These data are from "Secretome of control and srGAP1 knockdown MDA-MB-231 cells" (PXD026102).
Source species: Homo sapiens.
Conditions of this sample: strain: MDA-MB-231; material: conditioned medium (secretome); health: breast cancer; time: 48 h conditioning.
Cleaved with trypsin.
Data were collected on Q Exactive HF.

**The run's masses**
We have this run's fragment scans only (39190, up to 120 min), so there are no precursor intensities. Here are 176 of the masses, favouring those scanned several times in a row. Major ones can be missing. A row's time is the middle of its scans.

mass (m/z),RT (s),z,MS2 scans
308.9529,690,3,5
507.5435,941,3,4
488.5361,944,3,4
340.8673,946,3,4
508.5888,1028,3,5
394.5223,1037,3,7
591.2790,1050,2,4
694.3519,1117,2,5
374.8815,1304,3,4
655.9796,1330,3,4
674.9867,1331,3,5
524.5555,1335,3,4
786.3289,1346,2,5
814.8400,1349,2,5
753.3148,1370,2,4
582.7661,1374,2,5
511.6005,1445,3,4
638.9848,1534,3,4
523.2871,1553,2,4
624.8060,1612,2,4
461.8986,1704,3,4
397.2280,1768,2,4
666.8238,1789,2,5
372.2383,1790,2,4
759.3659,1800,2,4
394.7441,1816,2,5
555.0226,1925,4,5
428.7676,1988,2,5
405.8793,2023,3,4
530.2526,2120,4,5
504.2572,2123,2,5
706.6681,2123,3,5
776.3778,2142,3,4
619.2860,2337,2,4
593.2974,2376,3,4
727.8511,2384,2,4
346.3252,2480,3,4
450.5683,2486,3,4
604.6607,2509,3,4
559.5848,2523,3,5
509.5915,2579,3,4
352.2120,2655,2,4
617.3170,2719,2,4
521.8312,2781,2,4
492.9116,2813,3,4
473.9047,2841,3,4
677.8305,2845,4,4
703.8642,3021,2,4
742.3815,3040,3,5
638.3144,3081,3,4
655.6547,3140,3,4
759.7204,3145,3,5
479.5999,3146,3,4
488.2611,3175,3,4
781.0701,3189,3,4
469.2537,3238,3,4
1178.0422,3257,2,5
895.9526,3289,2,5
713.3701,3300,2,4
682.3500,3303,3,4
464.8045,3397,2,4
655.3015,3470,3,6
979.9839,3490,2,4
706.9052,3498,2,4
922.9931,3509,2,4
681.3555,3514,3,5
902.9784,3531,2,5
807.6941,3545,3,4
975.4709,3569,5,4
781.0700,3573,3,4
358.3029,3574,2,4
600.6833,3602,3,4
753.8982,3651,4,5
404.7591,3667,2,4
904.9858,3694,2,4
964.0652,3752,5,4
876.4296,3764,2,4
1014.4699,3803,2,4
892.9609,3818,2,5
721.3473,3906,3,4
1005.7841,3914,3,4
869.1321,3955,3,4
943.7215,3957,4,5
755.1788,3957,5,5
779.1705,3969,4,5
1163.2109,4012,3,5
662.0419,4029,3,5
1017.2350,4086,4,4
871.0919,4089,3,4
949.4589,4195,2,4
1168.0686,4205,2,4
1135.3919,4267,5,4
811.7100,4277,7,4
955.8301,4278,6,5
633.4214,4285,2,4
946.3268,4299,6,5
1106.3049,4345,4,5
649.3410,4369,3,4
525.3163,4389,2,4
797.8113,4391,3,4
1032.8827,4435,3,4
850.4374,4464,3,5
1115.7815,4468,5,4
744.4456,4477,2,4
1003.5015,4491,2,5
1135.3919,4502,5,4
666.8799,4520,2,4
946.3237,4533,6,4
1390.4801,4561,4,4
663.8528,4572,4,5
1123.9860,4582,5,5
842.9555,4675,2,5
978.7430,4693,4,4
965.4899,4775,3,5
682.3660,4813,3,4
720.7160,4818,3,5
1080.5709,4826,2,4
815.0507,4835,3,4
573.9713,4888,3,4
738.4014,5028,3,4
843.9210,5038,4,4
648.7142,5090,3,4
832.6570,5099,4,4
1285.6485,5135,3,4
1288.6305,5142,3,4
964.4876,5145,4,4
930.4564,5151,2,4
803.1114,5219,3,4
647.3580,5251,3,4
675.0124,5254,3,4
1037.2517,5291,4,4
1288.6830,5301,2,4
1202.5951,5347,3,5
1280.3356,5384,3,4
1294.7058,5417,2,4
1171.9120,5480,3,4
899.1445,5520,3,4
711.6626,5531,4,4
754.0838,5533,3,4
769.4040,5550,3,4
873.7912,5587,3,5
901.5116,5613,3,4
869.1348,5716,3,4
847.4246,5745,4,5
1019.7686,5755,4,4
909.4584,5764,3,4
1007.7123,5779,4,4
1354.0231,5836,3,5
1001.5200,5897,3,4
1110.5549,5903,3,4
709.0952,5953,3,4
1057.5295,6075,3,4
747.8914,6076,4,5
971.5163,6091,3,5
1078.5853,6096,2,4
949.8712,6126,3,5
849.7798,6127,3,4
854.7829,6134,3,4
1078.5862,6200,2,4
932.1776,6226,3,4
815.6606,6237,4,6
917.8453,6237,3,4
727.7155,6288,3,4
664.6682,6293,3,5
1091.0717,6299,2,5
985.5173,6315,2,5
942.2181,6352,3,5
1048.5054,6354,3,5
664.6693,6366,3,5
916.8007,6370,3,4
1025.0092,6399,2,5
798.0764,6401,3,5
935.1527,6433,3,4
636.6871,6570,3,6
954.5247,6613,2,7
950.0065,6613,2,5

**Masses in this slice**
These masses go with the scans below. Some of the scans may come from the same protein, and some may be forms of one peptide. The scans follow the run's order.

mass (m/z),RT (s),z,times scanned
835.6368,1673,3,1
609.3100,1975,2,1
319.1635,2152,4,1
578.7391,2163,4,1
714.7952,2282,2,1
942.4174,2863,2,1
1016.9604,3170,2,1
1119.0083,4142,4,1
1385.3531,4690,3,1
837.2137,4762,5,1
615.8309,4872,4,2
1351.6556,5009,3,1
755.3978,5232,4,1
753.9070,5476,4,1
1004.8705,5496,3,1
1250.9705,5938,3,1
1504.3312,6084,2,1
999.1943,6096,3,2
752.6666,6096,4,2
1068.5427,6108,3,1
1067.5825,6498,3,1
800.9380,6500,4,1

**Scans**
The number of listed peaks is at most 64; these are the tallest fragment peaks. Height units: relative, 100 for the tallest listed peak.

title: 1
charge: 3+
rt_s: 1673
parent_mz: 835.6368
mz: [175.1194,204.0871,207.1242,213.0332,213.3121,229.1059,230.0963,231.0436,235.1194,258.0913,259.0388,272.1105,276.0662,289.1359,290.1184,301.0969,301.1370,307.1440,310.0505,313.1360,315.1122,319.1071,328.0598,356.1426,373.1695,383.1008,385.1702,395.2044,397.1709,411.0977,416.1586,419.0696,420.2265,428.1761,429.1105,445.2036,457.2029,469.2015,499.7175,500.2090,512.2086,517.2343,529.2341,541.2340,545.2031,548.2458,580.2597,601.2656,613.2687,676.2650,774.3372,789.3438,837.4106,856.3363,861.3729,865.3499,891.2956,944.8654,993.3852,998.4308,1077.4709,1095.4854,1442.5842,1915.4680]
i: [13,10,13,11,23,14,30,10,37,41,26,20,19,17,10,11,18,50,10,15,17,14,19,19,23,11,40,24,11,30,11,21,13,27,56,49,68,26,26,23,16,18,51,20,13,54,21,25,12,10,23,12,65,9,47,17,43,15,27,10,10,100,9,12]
What each peak is: 307.1440 (y2), 420.2265 (y3), 580.2597 (y4), 774.3372 (y6), 861.3729 (y7), 998.4308 (y8), 499.7175 (y8(2+)), 1095.4854 (y9), 548.2458 (y9(2+)), 944.8654 (y16(2+)), 993.3852 (y17(2+)), 259.0388 (b2), 419.0696 (b3), 289.1359 (y2-H2O), 290.1184 (y2-NH3), 1077.4709 (y9-H2O), 856.3363 (y15-NH3(2+)), 231.0436 (a2), 301.0969 (internal-C[Carbamidomethyl]GT-H2O), 315.1122 (internal-PC[Carbamidomethyl]G), 319.1071 (internal-C[Carbamidomethyl]GT), 416.1586 (internal-TPC[Carbamidomethyl]G), 545.2031 (internal-PC[Carbamidomethyl]GTE), 676.2650 (internal-PHSGHC[Carbamidomethyl])
Proposed peptide: C[Pyro-carbamidomethyl]DC[Carbamidomethyl]TPC[Carbamidomethyl]GTEAC[Carbamidomethyl]DPHSGHC[Carbamidomethyl]LC[Carbamidomethyl]K 0.75
Source protein: Laminin subunit alpha-5 (LAMA5, O15230), if the peptide is right

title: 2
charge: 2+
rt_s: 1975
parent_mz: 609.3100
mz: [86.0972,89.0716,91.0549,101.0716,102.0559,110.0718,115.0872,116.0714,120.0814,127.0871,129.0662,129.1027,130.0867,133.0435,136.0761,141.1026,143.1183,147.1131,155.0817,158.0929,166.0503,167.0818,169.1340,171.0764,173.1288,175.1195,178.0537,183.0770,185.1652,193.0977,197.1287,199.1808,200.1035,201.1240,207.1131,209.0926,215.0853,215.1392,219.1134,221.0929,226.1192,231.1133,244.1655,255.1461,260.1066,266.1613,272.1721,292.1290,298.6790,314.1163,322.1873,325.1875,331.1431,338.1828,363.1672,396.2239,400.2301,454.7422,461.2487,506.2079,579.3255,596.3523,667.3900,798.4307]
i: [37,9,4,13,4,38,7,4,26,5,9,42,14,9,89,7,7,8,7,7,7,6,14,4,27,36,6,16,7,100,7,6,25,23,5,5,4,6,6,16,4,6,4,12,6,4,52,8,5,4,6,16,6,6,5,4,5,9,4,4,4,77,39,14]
What each peak is: 175.1195 (y1), 272.1721 (y2), 400.2301 (y3), 596.3523 (y5), 298.6790 (y5(2+)), 667.3900 (y6), 798.4307 (y7), 221.0929 (b2), 292.1290 (b3), 158.0929 (y1-NH3), 255.1461 (y2-NH3), 579.3255 (y5-NH3), 193.0977 (a2), 169.1340 (internal-PV-CO), 197.1287 (internal-PV), 200.1035 (internal-AQ), 226.1192 (internal-QP), 260.1066 (internal-QM), 325.1875 (internal-PVQ), 331.1431 (internal-AQM), 363.1672 (internal-YAQ), 396.2239 (internal-APVQ), 101.0716 (Imm-Q), 136.0761 (Imm-Y)
Proposed peptide: GYAQMAPVQPR 0.99
Source protein: Laminin subunit alpha-5 (LAMA5, O15230)

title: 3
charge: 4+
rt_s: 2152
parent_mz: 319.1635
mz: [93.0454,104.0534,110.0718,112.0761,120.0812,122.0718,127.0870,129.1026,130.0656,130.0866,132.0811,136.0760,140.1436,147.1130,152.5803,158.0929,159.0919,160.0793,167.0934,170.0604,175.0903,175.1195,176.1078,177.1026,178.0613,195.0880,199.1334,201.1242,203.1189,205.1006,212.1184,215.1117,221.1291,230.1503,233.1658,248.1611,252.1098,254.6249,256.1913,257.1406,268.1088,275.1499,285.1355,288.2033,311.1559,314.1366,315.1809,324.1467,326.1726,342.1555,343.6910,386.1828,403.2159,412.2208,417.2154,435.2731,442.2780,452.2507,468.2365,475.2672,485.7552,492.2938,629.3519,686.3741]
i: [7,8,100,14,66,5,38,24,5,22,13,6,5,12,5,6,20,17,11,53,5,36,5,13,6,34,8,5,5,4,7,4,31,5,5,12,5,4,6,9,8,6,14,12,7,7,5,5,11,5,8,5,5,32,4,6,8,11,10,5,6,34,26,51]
What each peak is: 175.1195 (y1), 288.2033 (y2), 435.2731 (y3), 492.2938 (y4), 629.3519 (y5), 315.1809 (y5(2+)), 686.3741 (y6), 343.6910 (y6(2+)), 412.2208 (y7(2+)), 275.1499 (y7(3+)), 485.7552 (y8(2+)), 158.0929 (y1-NH3), 475.2672 (y4-NH3), 314.1366 (b6-H2O(2+)), 175.0903 (a2), 167.0934 (internal-HG-CO), 195.0880 (internal-HG), 252.1098 (internal-GHG), 257.1406 (internal-FH-CO), 285.1355 (internal-FH), 342.1555 (internal-FHG), 386.1828 (internal-TFH), 104.0534 (Imm-M), 110.0718 (Imm-H), 120.0812 (Imm-F)
Proposed peptide: AMTFHGHGFLR 0.99
Source protein: Laminin subunit alpha-5 (LAMA5, O15230)

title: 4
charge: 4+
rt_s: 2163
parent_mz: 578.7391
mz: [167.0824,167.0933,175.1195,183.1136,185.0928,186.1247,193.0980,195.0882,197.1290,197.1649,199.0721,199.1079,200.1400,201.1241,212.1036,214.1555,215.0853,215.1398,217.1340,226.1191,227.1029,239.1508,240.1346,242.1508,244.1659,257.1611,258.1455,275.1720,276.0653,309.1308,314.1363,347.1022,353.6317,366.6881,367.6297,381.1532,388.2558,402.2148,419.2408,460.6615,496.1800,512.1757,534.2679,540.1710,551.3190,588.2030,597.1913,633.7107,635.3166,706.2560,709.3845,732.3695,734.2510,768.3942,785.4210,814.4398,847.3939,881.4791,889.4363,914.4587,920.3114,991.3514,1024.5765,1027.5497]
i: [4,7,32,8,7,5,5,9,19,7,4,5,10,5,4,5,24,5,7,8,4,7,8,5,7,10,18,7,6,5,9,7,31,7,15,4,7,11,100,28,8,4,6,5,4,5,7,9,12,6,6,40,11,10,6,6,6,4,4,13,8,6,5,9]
What each peak is: 175.1195 (y1), 419.2408 (y3), 534.2679 (y4), 635.3166 (y5), 732.3695 (y6), 366.6881 (y6(2+)), 847.3939 (y7), 540.1710 (b4), 597.1913 (b5), 734.2510 (b6), 367.6297 (b6(2+)), 920.3114 (b8), 460.6615 (b8(2+)), 991.3514 (b9), 496.1800 (b9(2+)), 633.7107 (b11(2+)), 402.2148 (y3-NH3), 215.0853 (a2), 512.1757 (a4), 706.2560 (a6), 167.0933 (internal-HG-CO), 195.0882 (internal-HG), 199.1079 (internal-PT), 200.1400 (internal-AK), 276.0653 (internal-C[Carbamidomethyl]D), 314.1363 (internal-DPT), 347.1022 (internal-DAC[Carbamidomethyl]), 381.1532 (internal-GHAD)
Proposed peptide: C[Pyro-carbamidomethyl]VC[Carbamidomethyl]HGHADAC[Carbamidomethyl]DAKDPTDPFR 0.70
Source protein: Laminin subunit alpha-5 (LAMA5, O15230), if the peptide is right

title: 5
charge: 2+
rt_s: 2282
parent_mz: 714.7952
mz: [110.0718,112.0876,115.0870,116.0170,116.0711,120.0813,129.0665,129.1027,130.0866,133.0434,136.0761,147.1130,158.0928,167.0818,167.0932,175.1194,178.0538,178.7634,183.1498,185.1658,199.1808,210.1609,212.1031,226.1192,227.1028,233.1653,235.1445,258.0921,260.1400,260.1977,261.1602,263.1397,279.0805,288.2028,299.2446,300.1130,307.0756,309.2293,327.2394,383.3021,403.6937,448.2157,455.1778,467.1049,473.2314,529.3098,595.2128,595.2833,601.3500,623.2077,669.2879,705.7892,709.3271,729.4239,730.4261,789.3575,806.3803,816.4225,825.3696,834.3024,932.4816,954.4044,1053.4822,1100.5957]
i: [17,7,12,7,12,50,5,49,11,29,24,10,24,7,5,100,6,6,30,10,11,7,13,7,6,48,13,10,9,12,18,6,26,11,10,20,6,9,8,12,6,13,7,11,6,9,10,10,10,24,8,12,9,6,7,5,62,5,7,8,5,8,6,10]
What each peak is: 175.1194 (y1), 448.2157 (y4), 595.2833 (y5), 709.3271 (y6), 806.3803 (y7), 403.6937 (y7(2+)), 307.0756 (b2), 467.1049 (b3), 623.2077 (b4), 834.3024 (b6), 158.0928 (y1-NH3), 789.3575 (y7-NH3), 473.2314 (y8-NH3(2+)), 116.0170 (a1), 279.0805 (a2), 595.2128 (a4), 705.7892 (precursor-H2O(2+)), 212.1031 (internal-PN), 112.0876 (Imm-R-NH3), 120.0813 (Imm-F), 133.0434 (Imm-C(cam)), 136.0761 (Imm-Y)
Proposed peptide: C[Pyro-carbamidomethyl]YC[Carbamidomethyl]RPNFSGER 0.75
Source protein: Laminin subunit alpha-5 (LAMA5, O15230), if the peptide is right

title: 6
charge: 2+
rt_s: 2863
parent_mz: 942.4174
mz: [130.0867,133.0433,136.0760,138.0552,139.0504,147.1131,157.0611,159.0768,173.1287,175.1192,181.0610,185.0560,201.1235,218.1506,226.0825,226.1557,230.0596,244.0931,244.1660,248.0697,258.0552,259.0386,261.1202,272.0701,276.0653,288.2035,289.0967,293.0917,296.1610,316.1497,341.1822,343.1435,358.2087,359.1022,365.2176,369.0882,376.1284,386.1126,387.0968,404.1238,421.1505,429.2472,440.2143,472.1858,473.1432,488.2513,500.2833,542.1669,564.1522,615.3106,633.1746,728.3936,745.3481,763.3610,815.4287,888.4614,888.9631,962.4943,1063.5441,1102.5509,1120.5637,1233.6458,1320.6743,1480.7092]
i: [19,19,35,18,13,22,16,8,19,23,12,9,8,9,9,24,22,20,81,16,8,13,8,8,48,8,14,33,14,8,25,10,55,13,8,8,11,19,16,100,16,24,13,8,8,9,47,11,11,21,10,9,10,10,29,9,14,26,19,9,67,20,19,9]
What each peak is: 147.1131 (y1), 244.1660 (y2), 358.2087 (y3), 429.2472 (y4), 500.2833 (y5), 615.3106 (y6), 728.3936 (y7), 815.4287 (y8), 962.4943 (y9), 1063.5441 (y10), 1120.5637 (y11), 1233.6458 (y12), 1320.6743 (y13), 1480.7092 (y14), 276.0653 (b2), 404.1238 (b3), 564.1522 (b4), 130.0867 (y1-NH3), 226.1557 (y2-H2O), 341.1822 (y3-NH3), 1102.5509 (y11-H2O), 258.0552 (b2-H2O), 386.1126 (b3-H2O), 387.0968 (b3-NH3), 633.1746 (b5-H2O), 133.0433 (a1), 248.0697 (a2), 376.1284 (a3), 159.0768 (internal-GT), 173.1287 (internal-SL-CO), 201.1235 (internal-SL), 244.0931 (internal-DQ), 289.0967 (internal-QC[Carbamidomethyl]), 316.1497 (internal-SLD)
Proposed peptide: C[Carbamidomethyl]DQC[Carbamidomethyl]SLGTFSLDAANPK 0.99
Source protein: Laminin subunit alpha-5 (LAMA5, O15230)

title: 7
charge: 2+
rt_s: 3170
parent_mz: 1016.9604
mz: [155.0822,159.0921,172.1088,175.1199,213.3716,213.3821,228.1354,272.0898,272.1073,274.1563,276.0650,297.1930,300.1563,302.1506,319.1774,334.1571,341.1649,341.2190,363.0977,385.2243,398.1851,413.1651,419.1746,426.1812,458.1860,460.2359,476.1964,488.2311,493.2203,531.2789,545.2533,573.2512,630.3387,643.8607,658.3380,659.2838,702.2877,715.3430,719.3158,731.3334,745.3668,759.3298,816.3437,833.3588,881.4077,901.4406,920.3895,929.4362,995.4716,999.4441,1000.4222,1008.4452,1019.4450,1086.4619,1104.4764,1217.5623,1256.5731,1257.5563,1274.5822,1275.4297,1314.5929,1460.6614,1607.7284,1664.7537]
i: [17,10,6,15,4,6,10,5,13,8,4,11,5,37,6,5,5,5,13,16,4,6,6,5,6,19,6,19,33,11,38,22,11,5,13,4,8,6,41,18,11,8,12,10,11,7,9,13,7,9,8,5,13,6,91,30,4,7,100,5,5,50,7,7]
What each peak is: 175.1199 (y1), 493.2203 (y4), 719.3158 (y6), 833.3588 (y7), 920.3895 (y8), 1104.4764 (y10), 1217.5623 (y11), 1274.5822 (y12), 1460.6614 (y13), 1607.7284 (y14), 1664.7537 (y15), 881.4077 (y16(2+)), 272.1073 (b2), 426.1812 (b4), 573.2512 (b5), 759.3298 (b6), 816.3437 (b7), 929.4362 (b8), 1314.5929 (b12), 419.1746 (y3-NH3), 476.1964 (y4-NH3), 702.2877 (y6-NH3), 1000.4222 (y9-NH3), 1086.4619 (y10-H2O), 1256.5731 (y12-H2O), 1257.5563 (y12-NH3), 999.4441 (b9-NH3), 341.1649 (a3), 398.1851 (a4), 545.2533 (a5), 731.3334 (a6), 901.4406 (a8), 1008.4452 (precursor-NH3(2+)), 155.0822 (internal-PG), 302.1506 (internal-PGF), 334.1571 (internal-FW), 488.2311 (internal-PGFW), 658.3380 (internal-PGFWGL), 159.0921 (Imm-W)
Proposed peptide: C[Pyro-carbamidomethyl]KPGFWGLSPSNPEGC[Carbamidomethyl]TR 0.75
Source protein: Laminin subunit alpha-5 (LAMA5, O15230), if the peptide is right

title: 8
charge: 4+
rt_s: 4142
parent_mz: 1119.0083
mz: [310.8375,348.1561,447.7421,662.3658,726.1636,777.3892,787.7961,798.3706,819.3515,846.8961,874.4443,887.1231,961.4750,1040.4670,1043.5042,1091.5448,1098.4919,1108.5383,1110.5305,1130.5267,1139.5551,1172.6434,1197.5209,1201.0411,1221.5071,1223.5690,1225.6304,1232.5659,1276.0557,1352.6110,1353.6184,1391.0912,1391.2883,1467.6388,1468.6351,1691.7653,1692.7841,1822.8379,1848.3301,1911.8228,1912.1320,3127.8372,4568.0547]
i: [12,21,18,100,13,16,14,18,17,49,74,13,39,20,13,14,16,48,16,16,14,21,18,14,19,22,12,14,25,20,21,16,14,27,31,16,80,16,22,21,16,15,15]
What each peak is: 662.3658 (y6), 777.3892 (y7), 874.4443 (y8), 961.4750 (y9), 1108.5383 (y10), 1223.5690 (y11), 1352.6110 (y12), 1467.6388 (y13), 798.3706 (y14(2+)), 1692.7841 (y15), 846.8961 (y15(2+)), 1040.4670 (y18(2+)), 1276.0557 (y22(2+)), 1391.0912 (y24(2+)), 348.1561 (b3), 1691.7653 (b15), 1822.8379 (b16), 1139.5551 (b20(2+)), 1848.3301 (b32(2+)), 1232.5659 (b32(3+)), 1130.5267 (b20-H2O(2+)), 1353.6184 (y12 M+1), 1468.6351 (y13 M+1)
Proposed peptide: FAESTEISELSHNFVMVNLEDEEEPKDEDFSPDGGYIPR isolated at M+1 0.70; alternatively FAESTEISELSHN[Deamidated]FVMVNLEDEEEPKDEDFSPDGGYIPR 0.10
The 1 Da shift has two readings: isotope or deamidation.
Source protein: Thioredoxin domain-containing protein 12 (TXNDC12, O95881), if the peptide is right

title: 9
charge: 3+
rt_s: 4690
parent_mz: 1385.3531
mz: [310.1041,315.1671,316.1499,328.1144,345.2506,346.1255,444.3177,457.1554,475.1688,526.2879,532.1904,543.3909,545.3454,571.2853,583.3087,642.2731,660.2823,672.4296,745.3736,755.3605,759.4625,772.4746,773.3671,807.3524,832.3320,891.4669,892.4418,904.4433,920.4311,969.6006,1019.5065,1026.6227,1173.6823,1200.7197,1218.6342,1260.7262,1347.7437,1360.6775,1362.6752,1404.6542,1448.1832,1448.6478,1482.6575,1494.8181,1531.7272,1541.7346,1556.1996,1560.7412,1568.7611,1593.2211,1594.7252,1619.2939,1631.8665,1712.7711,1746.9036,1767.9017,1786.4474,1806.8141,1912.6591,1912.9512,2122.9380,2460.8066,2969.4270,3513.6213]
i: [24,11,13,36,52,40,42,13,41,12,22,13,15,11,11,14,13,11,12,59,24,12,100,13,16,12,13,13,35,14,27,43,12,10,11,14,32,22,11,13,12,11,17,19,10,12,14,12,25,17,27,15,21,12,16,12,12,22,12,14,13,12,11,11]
What each peak is: 345.2506 (y3), 444.3177 (y4), 543.3909 (y5), 672.4296 (y6), 759.4625 (y7), 969.6006 (y9), 1026.6227 (y10), 1173.6823 (y11), 1260.7262 (y12), 1347.7437 (y13), 1494.8181 (y14), 1631.8665 (y15), 1746.9036 (y16), 346.1255 (b3), 475.1688 (b4), 532.1904 (b5), 660.2823 (b6), 773.3671 (b7), 920.4311 (b8), 1019.5065 (b9), 1360.6775 (b13), 1593.2211 (b29(2+)), 328.1144 (b3-H2O), 457.1554 (b4-H2O), 642.2731 (b6-H2O), 755.3605 (b7-H2O), 745.3736 (b14-H2O(2+)), 1482.6575 (b27-NH3(2+)), 1556.1996 (b28-NH3(2+)), 892.4418 (a8), 315.1671 (internal-EGK), 316.1499 (internal-SEV), 526.2879 (internal-PISEV)
Proposed peptide: [Acetyl]-SSEEGKLFVGGLNFNTDEQALEDHFSSFGPISEVVVVK 0.99
Source protein: RNA-binding protein 3 (RBM3, P98179)

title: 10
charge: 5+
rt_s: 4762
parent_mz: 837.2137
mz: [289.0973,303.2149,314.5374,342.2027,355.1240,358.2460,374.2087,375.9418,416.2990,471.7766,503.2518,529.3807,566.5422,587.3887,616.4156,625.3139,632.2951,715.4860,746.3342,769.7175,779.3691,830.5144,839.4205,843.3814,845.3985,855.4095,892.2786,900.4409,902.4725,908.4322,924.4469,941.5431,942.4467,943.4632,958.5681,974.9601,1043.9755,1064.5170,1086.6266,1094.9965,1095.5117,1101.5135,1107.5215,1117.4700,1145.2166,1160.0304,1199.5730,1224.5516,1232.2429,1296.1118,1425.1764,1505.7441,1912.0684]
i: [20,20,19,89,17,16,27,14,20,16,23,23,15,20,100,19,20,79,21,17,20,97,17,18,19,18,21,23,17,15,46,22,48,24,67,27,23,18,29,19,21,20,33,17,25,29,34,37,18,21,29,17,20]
What each peak is: 303.2149 (y2), 416.2990 (y3), 529.3807 (y4), 616.4156 (y5), 715.4860 (y6), 358.2460 (y6(2+)), 830.5144 (y7), 958.5681 (y8), 1086.6266 (y9), 974.9601 (y15(2+)), 1296.1118 (y20(2+)), 342.2027 (b3), 941.5431 (y8-NH3), 289.0973 (internal-C[Carbamidomethyl]Q), 374.2087 (internal-PYI), 503.2518 (internal-PYIE), 632.2951 (internal-PYIEE), 746.3342 (internal-PYIEEN)
Proposed peptide: DILFPYIEENVKEYLQTHWEEEEC[Carbamidomethyl]QQDVSLLRK isolated at M+1 0.85
Source protein: Enolase-phosphatase E1 (ENOPH1, Q9UHY7)

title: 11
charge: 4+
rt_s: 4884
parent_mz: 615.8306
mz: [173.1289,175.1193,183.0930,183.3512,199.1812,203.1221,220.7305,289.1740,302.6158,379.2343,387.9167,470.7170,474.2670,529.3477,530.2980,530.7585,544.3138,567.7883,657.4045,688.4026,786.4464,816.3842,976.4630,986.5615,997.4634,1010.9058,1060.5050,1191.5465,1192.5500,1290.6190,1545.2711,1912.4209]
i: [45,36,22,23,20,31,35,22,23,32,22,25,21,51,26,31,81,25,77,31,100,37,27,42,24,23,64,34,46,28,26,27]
What each peak is: 175.1193 (y1), 529.3477 (y4), 657.4045 (y5), 786.4464 (y6), 986.5615 (y8), 816.3842 (b7), 1060.5050 (b9), 530.7585 (b9(2+)), 1191.5465 (b10), 1290.6190 (b11), 1192.5500 (b10 M+1)
Proposed peptide: NTVSREELMMVLASLEQLQIR 0.90
Source protein: Laminin subunit alpha-5 (LAMA5, O15230)

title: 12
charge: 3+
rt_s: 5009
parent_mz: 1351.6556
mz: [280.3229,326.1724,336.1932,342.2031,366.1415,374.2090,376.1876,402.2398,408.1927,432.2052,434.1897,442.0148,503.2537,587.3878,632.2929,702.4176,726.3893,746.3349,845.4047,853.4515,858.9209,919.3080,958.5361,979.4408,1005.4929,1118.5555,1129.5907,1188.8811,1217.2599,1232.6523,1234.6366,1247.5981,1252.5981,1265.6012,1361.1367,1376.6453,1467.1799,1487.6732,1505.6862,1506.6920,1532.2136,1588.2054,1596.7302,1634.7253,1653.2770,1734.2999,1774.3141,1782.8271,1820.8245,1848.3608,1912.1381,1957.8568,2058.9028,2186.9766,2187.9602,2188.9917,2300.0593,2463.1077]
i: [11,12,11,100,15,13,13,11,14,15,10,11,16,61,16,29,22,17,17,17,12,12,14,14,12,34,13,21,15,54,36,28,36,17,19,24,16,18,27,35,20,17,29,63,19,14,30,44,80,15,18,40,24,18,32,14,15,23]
What each peak is: 587.3878 (y5), 702.4176 (y6), 958.5361 (y8), 1118.5555 (y9), 1247.5981 (y10), 1376.6453 (y11), 1505.6862 (y12), 1634.7253 (y13), 1820.8245 (y14), 1957.8568 (y15), 979.4408 (y15(2+)), 2058.9028 (y16), 2186.9766 (y17), 2300.0593 (y18), 2463.1077 (y19), 1467.1799 (y23(2+)), 1734.2999 (y27(2+)), 1782.8271 (y28(2+)), 342.2031 (b3), 1487.6732 (y12-H2O), 1265.6012 (b20-H2O(2+)), 1774.3141 (b28-H2O(2+)), 374.2090 (internal-PYI), 408.1927 (internal-FPY), 632.2929 (internal-PYIEE), 746.3349 (internal-PYIEEN), 1506.6920 (y12 M+1)
Proposed peptide: DILFPYIEENVKEYLQTHWEEEEC[Carbamidomethyl]QQDVSLLR 0.98
Source protein: Enolase-phosphatase E1 (ENOPH1, Q9UHY7)

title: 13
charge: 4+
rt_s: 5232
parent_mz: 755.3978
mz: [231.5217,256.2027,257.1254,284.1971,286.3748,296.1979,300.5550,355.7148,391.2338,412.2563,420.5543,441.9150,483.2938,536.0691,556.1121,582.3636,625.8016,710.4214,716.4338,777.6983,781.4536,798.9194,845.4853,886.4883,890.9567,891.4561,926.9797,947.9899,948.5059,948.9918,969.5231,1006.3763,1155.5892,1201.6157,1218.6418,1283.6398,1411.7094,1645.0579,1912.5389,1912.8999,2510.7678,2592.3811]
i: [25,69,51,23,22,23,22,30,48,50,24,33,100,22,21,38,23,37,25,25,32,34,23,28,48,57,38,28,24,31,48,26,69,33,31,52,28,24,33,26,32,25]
What each peak is: 969.5231 (y8), 1155.5892 (y10), 1283.6398 (y11), 1411.7094 (y12), 890.9567 (y16(2+)), 284.1971 (b2), 412.2563 (b3), 483.2938 (b4), 582.3636 (b5), 710.4214 (b6), 781.4536 (b7), 256.2027 (a2), 257.1254 (internal-QQ), 891.4561 (y16(2+) M+1)
Proposed peptide: [Carbamidomethyl]-ILQAVQAAEDAAGQALQQADHTWATVVR 0.40
Source protein: Laminin subunit alpha-5 (LAMA5, O15230), if the peptide is right

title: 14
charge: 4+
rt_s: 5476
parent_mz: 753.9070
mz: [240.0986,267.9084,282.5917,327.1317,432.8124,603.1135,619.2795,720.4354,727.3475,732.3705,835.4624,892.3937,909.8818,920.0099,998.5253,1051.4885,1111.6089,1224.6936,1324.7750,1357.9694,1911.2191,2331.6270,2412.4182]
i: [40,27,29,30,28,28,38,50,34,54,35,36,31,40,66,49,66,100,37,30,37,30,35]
What each peak is: 720.4354 (y7), 835.4624 (y8), 998.5253 (y9), 1111.6089 (y10), 1224.6936 (y11), 619.2795 (b5), 732.3705 (b6), 892.3937 (b7), 240.0986 (b2-NH3), 327.1317 (b3-NH3)
Proposed peptide: QQSQFLC[Carbamidomethyl]LAVQEGSLVLLYDFGAGLKK 0.90
Source protein: Laminin subunit alpha-5 (LAMA5, O15230)

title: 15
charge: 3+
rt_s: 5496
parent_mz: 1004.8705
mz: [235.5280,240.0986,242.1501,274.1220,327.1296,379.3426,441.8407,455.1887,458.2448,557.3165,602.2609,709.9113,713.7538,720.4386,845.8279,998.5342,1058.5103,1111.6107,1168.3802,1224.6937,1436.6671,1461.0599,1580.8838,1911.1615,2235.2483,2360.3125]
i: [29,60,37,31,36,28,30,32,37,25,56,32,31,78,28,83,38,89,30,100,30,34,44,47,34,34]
Same neutral mass as scan 14, at another charge and at about the same time. Shared peaks include scan 14's y7, y9, y10 and y11.
What each peak is: 720.4386 (y7), 998.5342 (y9), 1111.6107 (y10), 1224.6937 (y11), 240.0986 (b2-NH3), 327.1296 (b3-NH3), 455.1887 (b4-NH3), 602.2609 (b5-NH3), 1058.5103 (b9-H2O), 242.1501 (internal-AGL), 274.1220 (internal-LC[Carbamidomethyl]), 458.2448 (internal-LC[Carbamidomethyl]LA)
Proposed peptide: QQSQFLC[Carbamidomethyl]LAVQEGSLVLLYDFGAGLKK 0.60
Source protein: Laminin subunit alpha-5 (LAMA5, O15230), if the peptide is right

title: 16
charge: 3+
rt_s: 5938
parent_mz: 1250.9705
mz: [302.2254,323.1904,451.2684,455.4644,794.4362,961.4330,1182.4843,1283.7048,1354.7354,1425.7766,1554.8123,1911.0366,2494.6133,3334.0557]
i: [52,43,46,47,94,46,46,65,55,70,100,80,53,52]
What each peak is: 451.2684 (y3), 794.4362 (y6), 1283.7048 (y10), 1354.7354 (y11), 1425.7766 (y12), 1554.8123 (y13)
Proposed peptide: AFAEKN[Deamidated]GLSFIETSALDSTNVEAAFQTILTEIYR 0.40; alternatively AFAEKNGLSFIETSALDSTNVEAAFQTILTEIYR isolated at M+1 0.15; alternatively AFAEKNGLSFIETSALDSTN[Deamidated]VEAAFQTILTEIYR 0.05
The 1 Da shift has two readings: isotope or deamidation.
Source protein: Ras-related protein Rab-11A (RAB11A, P62491), if the peptide is right

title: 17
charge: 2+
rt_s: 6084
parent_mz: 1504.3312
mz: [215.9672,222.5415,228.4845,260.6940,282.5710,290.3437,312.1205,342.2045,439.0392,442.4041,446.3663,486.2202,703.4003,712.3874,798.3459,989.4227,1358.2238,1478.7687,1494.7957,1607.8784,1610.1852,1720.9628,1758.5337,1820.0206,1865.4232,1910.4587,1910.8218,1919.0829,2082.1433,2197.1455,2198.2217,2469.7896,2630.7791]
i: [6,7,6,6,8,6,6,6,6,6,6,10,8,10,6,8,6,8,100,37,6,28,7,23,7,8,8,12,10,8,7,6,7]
What each peak is: 1494.7957 (y13), 1607.8784 (y14), 1720.9628 (y15), 1820.0206 (y16), 1919.0829 (y17), 2082.1433 (y18), 486.2202 (b5), 342.2045 (internal-LLD)
Proposed peptide: VEAEGVLLDYVVLLPSAYYEAALLQLR 0.90
Source protein: Laminin subunit alpha-5 (LAMA5, O15230)

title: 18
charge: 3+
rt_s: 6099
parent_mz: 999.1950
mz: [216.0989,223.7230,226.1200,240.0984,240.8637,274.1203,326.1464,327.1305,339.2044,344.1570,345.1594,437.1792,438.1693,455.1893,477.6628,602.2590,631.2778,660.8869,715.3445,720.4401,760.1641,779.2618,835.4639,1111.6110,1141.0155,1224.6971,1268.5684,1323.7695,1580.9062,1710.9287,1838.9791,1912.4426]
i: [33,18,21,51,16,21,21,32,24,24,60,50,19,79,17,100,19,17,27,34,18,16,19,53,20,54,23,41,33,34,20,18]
Against scan 14, this peptide measures about 17.04 Da lighter. The peaks in common include scan 14's y7, y8, y10 and y11. Moved by the same mass: scan 14's b6 to 715.3445.
What each peak is: 720.4401 (y7), 835.4639 (y8), 1111.6110 (y10), 1224.6971 (y11), 1323.7695 (y12), 1580.9062 (y15), 240.0984 (b2), 327.1305 (b3), 455.1893 (b4), 602.2590 (b5), 715.3445 (b6), 437.1792 (b4-H2O), 216.0989 (internal-QS), 274.1203 (internal-LC[Carbamidomethyl]), 326.1464 (internal-QSQ-H2O), 344.1570 (internal-QSQ), 345.1594 (internal-C[Carbamidomethyl]LA)
Proposed peptide: [Gln->pyro-Glu]-QQSQFLC[Carbamidomethyl]LAVQEGSLVLLYDFGAGLKK 0.90
Source protein: Laminin subunit alpha-5 (LAMA5, O15230)

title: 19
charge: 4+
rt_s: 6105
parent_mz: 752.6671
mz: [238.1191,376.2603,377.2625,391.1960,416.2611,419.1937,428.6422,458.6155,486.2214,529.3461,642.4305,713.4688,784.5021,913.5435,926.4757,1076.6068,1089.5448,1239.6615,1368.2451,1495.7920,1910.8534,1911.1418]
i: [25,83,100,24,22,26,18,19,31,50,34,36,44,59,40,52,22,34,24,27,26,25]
What each peak is: 416.2611 (y3), 529.3461 (y4), 642.4305 (y5), 713.4688 (y6), 784.5021 (y7), 913.5435 (y8), 1076.6068 (y9), 1239.6615 (y10), 486.2214 (b5), 926.4757 (b9), 1089.5448 (b10), 419.1937 (internal-PSAY)
Proposed peptide: VEAEGVLLDYVVLLPSAYYEAALLQLR 0.90
Source protein: Laminin subunit alpha-5 (LAMA5, O15230)

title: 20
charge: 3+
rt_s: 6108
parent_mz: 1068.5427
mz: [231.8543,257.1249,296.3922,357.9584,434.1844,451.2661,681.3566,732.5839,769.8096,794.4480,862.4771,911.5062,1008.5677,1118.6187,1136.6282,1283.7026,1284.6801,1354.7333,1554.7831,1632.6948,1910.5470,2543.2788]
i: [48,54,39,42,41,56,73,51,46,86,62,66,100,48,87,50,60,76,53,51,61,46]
What each peak is: 451.2661 (y3), 681.3566 (y5), 794.4480 (y6), 1008.5677 (y8), 1136.6282 (y9), 1283.7026 (y10), 1354.7333 (y11), 1118.6187 (y9-H2O)
Proposed peptide: NGLSFIETSALDSTNVEAAFQTILTEIYR 0.90
Source protein: Ras-related protein Rab-11A (RAB11A, P62491)

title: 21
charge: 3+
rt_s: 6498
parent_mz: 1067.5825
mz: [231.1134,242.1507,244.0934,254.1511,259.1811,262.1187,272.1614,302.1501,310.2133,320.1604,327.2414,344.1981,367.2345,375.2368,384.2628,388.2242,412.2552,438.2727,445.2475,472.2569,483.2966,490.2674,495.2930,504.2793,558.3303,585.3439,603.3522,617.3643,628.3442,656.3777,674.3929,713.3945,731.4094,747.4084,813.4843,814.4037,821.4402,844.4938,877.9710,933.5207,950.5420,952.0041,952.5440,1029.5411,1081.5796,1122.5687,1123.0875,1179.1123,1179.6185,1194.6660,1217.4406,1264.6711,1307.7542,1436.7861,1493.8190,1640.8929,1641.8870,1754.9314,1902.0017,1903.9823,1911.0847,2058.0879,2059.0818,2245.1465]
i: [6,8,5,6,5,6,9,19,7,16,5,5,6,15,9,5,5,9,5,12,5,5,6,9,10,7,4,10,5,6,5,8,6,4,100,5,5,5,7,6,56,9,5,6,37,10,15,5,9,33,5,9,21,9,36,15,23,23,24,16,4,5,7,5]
What each peak is: 375.2368 (y3), 504.2793 (y4), 617.3643 (y5), 813.4843 (y7), 950.5420 (y8), 1081.5796 (y9), 1194.6660 (y10), 1307.7542 (y11), 1436.7861 (y12), 1493.8190 (y13), 747.4084 (y13(2+)), 1640.8929 (y14), 1754.9314 (y15), 877.9710 (y15(2+)), 1902.0017 (y16), 2058.0879 (y18), 1029.5411 (y18(2+)), 1122.5687 (y20(2+)), 1179.1123 (y21(2+)), 320.1604 (b3), 490.2674 (b5), 603.3522 (b6), 674.3929 (b7), 731.4094 (b8), 844.4938 (b9), 933.5207 (y8-NH3), 302.1501 (b3-H2O), 472.2569 (b5-H2O), 585.3439 (b6-H2O), 656.3777 (b7-H2O), 713.3945 (b8-H2O), 242.1507 (internal-GLA), 244.0934 (internal-GEG), 254.1511 (internal-TLG-H2O), 262.1187 (internal-FN), 272.1614 (internal-TLG), 310.2133 (internal-PVL), 1179.6185 (y21(2+) M+1), 1641.8870 (y14 M+1), 2059.0818 (y18 M+1)
Proposed peptide: AFTLGLAGLLGEGVFNFGELLMHPVLESLR 0.99
Source protein: 26S proteasome non-ATPase regulatory subunit 13 (PSMD13, Q9UNM6)

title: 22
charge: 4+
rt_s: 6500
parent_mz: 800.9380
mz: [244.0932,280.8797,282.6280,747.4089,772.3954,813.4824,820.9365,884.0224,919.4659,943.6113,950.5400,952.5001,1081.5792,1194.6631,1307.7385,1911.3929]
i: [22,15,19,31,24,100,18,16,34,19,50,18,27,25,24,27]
The same neutral mass as scan 21, in a different charge state and at about the same time. The peaks in common include scan 21's y7, y8, y9, y10, y11 and y13(2+).
What each peak is: 813.4824 (y7), 950.5400 (y8), 1081.5792 (y9), 1194.6631 (y10), 1307.7385 (y11), 747.4089 (y13(2+)), 820.9365 (y14(2+)), 244.0932 (internal-GEG)
Proposed peptide: AFTLGLAGLLGEGVFNFGELLMHPVLESLR 0.60
Source protein: 26S proteasome non-ATPase regulatory subunit 13 (PSMD13, Q9UNM6), if the peptide is right

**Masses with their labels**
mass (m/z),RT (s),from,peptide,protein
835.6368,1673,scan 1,C[Pyro-carbamidomethyl]DC[Carbamidomethyl]TPC[Carbamidomethyl]GTEAC[Carbamidomethyl]DPHSGHC[Carbamidomethyl]LC[Carbamidomethyl]K (uncertain),"LAMA5, if the peptide is right"
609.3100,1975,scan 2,GYAQMAPVQPR,LAMA5
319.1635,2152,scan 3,AMTFHGHGFLR,LAMA5
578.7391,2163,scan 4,C[Pyro-carbamidomethyl]VC[Carbamidomethyl]HGHADAC[Carbamidomethyl]DAKDPTDPFR (uncertain),"LAMA5, if the peptide is right"
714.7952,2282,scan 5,C[Pyro-carbamidomethyl]YC[Carbamidomethyl]RPNFSGER (uncertain),"LAMA5, if the peptide is right"
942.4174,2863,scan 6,C[Carbamidomethyl]DQC[Carbamidomethyl]SLGTFSLDAANPK,LAMA5
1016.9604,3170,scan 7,C[Pyro-carbamidomethyl]KPGFWGLSPSNPEGC[Carbamidomethyl]TR (uncertain),"LAMA5, if the peptide is right"
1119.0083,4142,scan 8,FAESTEISELSHNFVMVNLEDEEEPKDEDFSPDGGYIPR isolated at M+1 (uncertain),"TXNDC12, if the peptide is right"
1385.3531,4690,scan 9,[Acetyl]-SSEEGKLFVGGLNFNTDEQALEDHFSSFGPISEVVVVK,RBM3
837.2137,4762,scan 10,DILFPYIEENVKEYLQTHWEEEEC[Carbamidomethyl]QQDVSLLRK isolated at M+1,ENOPH1
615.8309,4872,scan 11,NTVSREELMMVLASLEQLQIR,LAMA5
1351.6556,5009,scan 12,DILFPYIEENVKEYLQTHWEEEEC[Carbamidomethyl]QQDVSLLR,ENOPH1
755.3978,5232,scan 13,[Carbamidomethyl]-ILQAVQAAEDAAGQALQQADHTWATVVR (only a guess),"LAMA5, if the peptide is right"
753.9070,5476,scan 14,QQSQFLC[Carbamidomethyl]LAVQEGSLVLLYDFGAGLKK,LAMA5
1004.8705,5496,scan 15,QQSQFLC[Carbamidomethyl]LAVQEGSLVLLYDFGAGLKK (uncertain),"LAMA5, if the peptide is right"
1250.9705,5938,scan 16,AFAEKN[Deamidated]GLSFIETSALDSTNVEAAFQTILTEIYR (only a guess),"RAB11A, if the peptide is right"
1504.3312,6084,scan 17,VEAEGVLLDYVVLLPSAYYEAALLQLR,LAMA5
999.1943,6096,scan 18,[Gln->pyro-Glu]-QQSQFLC[Carbamidomethyl]LAVQEGSLVLLYDFGAGLKK,LAMA5
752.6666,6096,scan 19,VEAEGVLLDYVVLLPSAYYEAALLQLR,LAMA5
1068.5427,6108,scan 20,NGLSFIETSALDSTNVEAAFQTILTEIYR,RAB11A
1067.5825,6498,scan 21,AFTLGLAGLLGEGVFNFGELLMHPVLESLR,PSMD13
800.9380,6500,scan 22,AFTLGLAGLLGEGVFNFGELLMHPVLESLR (uncertain),"PSMD13, if the peptide is right"

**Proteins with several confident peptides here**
- Scans 2, 3, 6, 11, 14, 17, 18 and 19: 6 peptides of Laminin subunit alpha-5 (LAMA5, O15230). These scans cover residues 905-915, 1000-1026, 1607-1623, 1776-1796, 2984-3010 and 3124-3134 of its 3695 residues. Scans 1, 4, 5, 7, 13 and 15 may belong here too.
- Scans 10 and 12: 2 peptides of Enolase-phosphatase E1 (ENOPH1, Q9UHY7). These scans cover residues 29-61 of its 261 residues.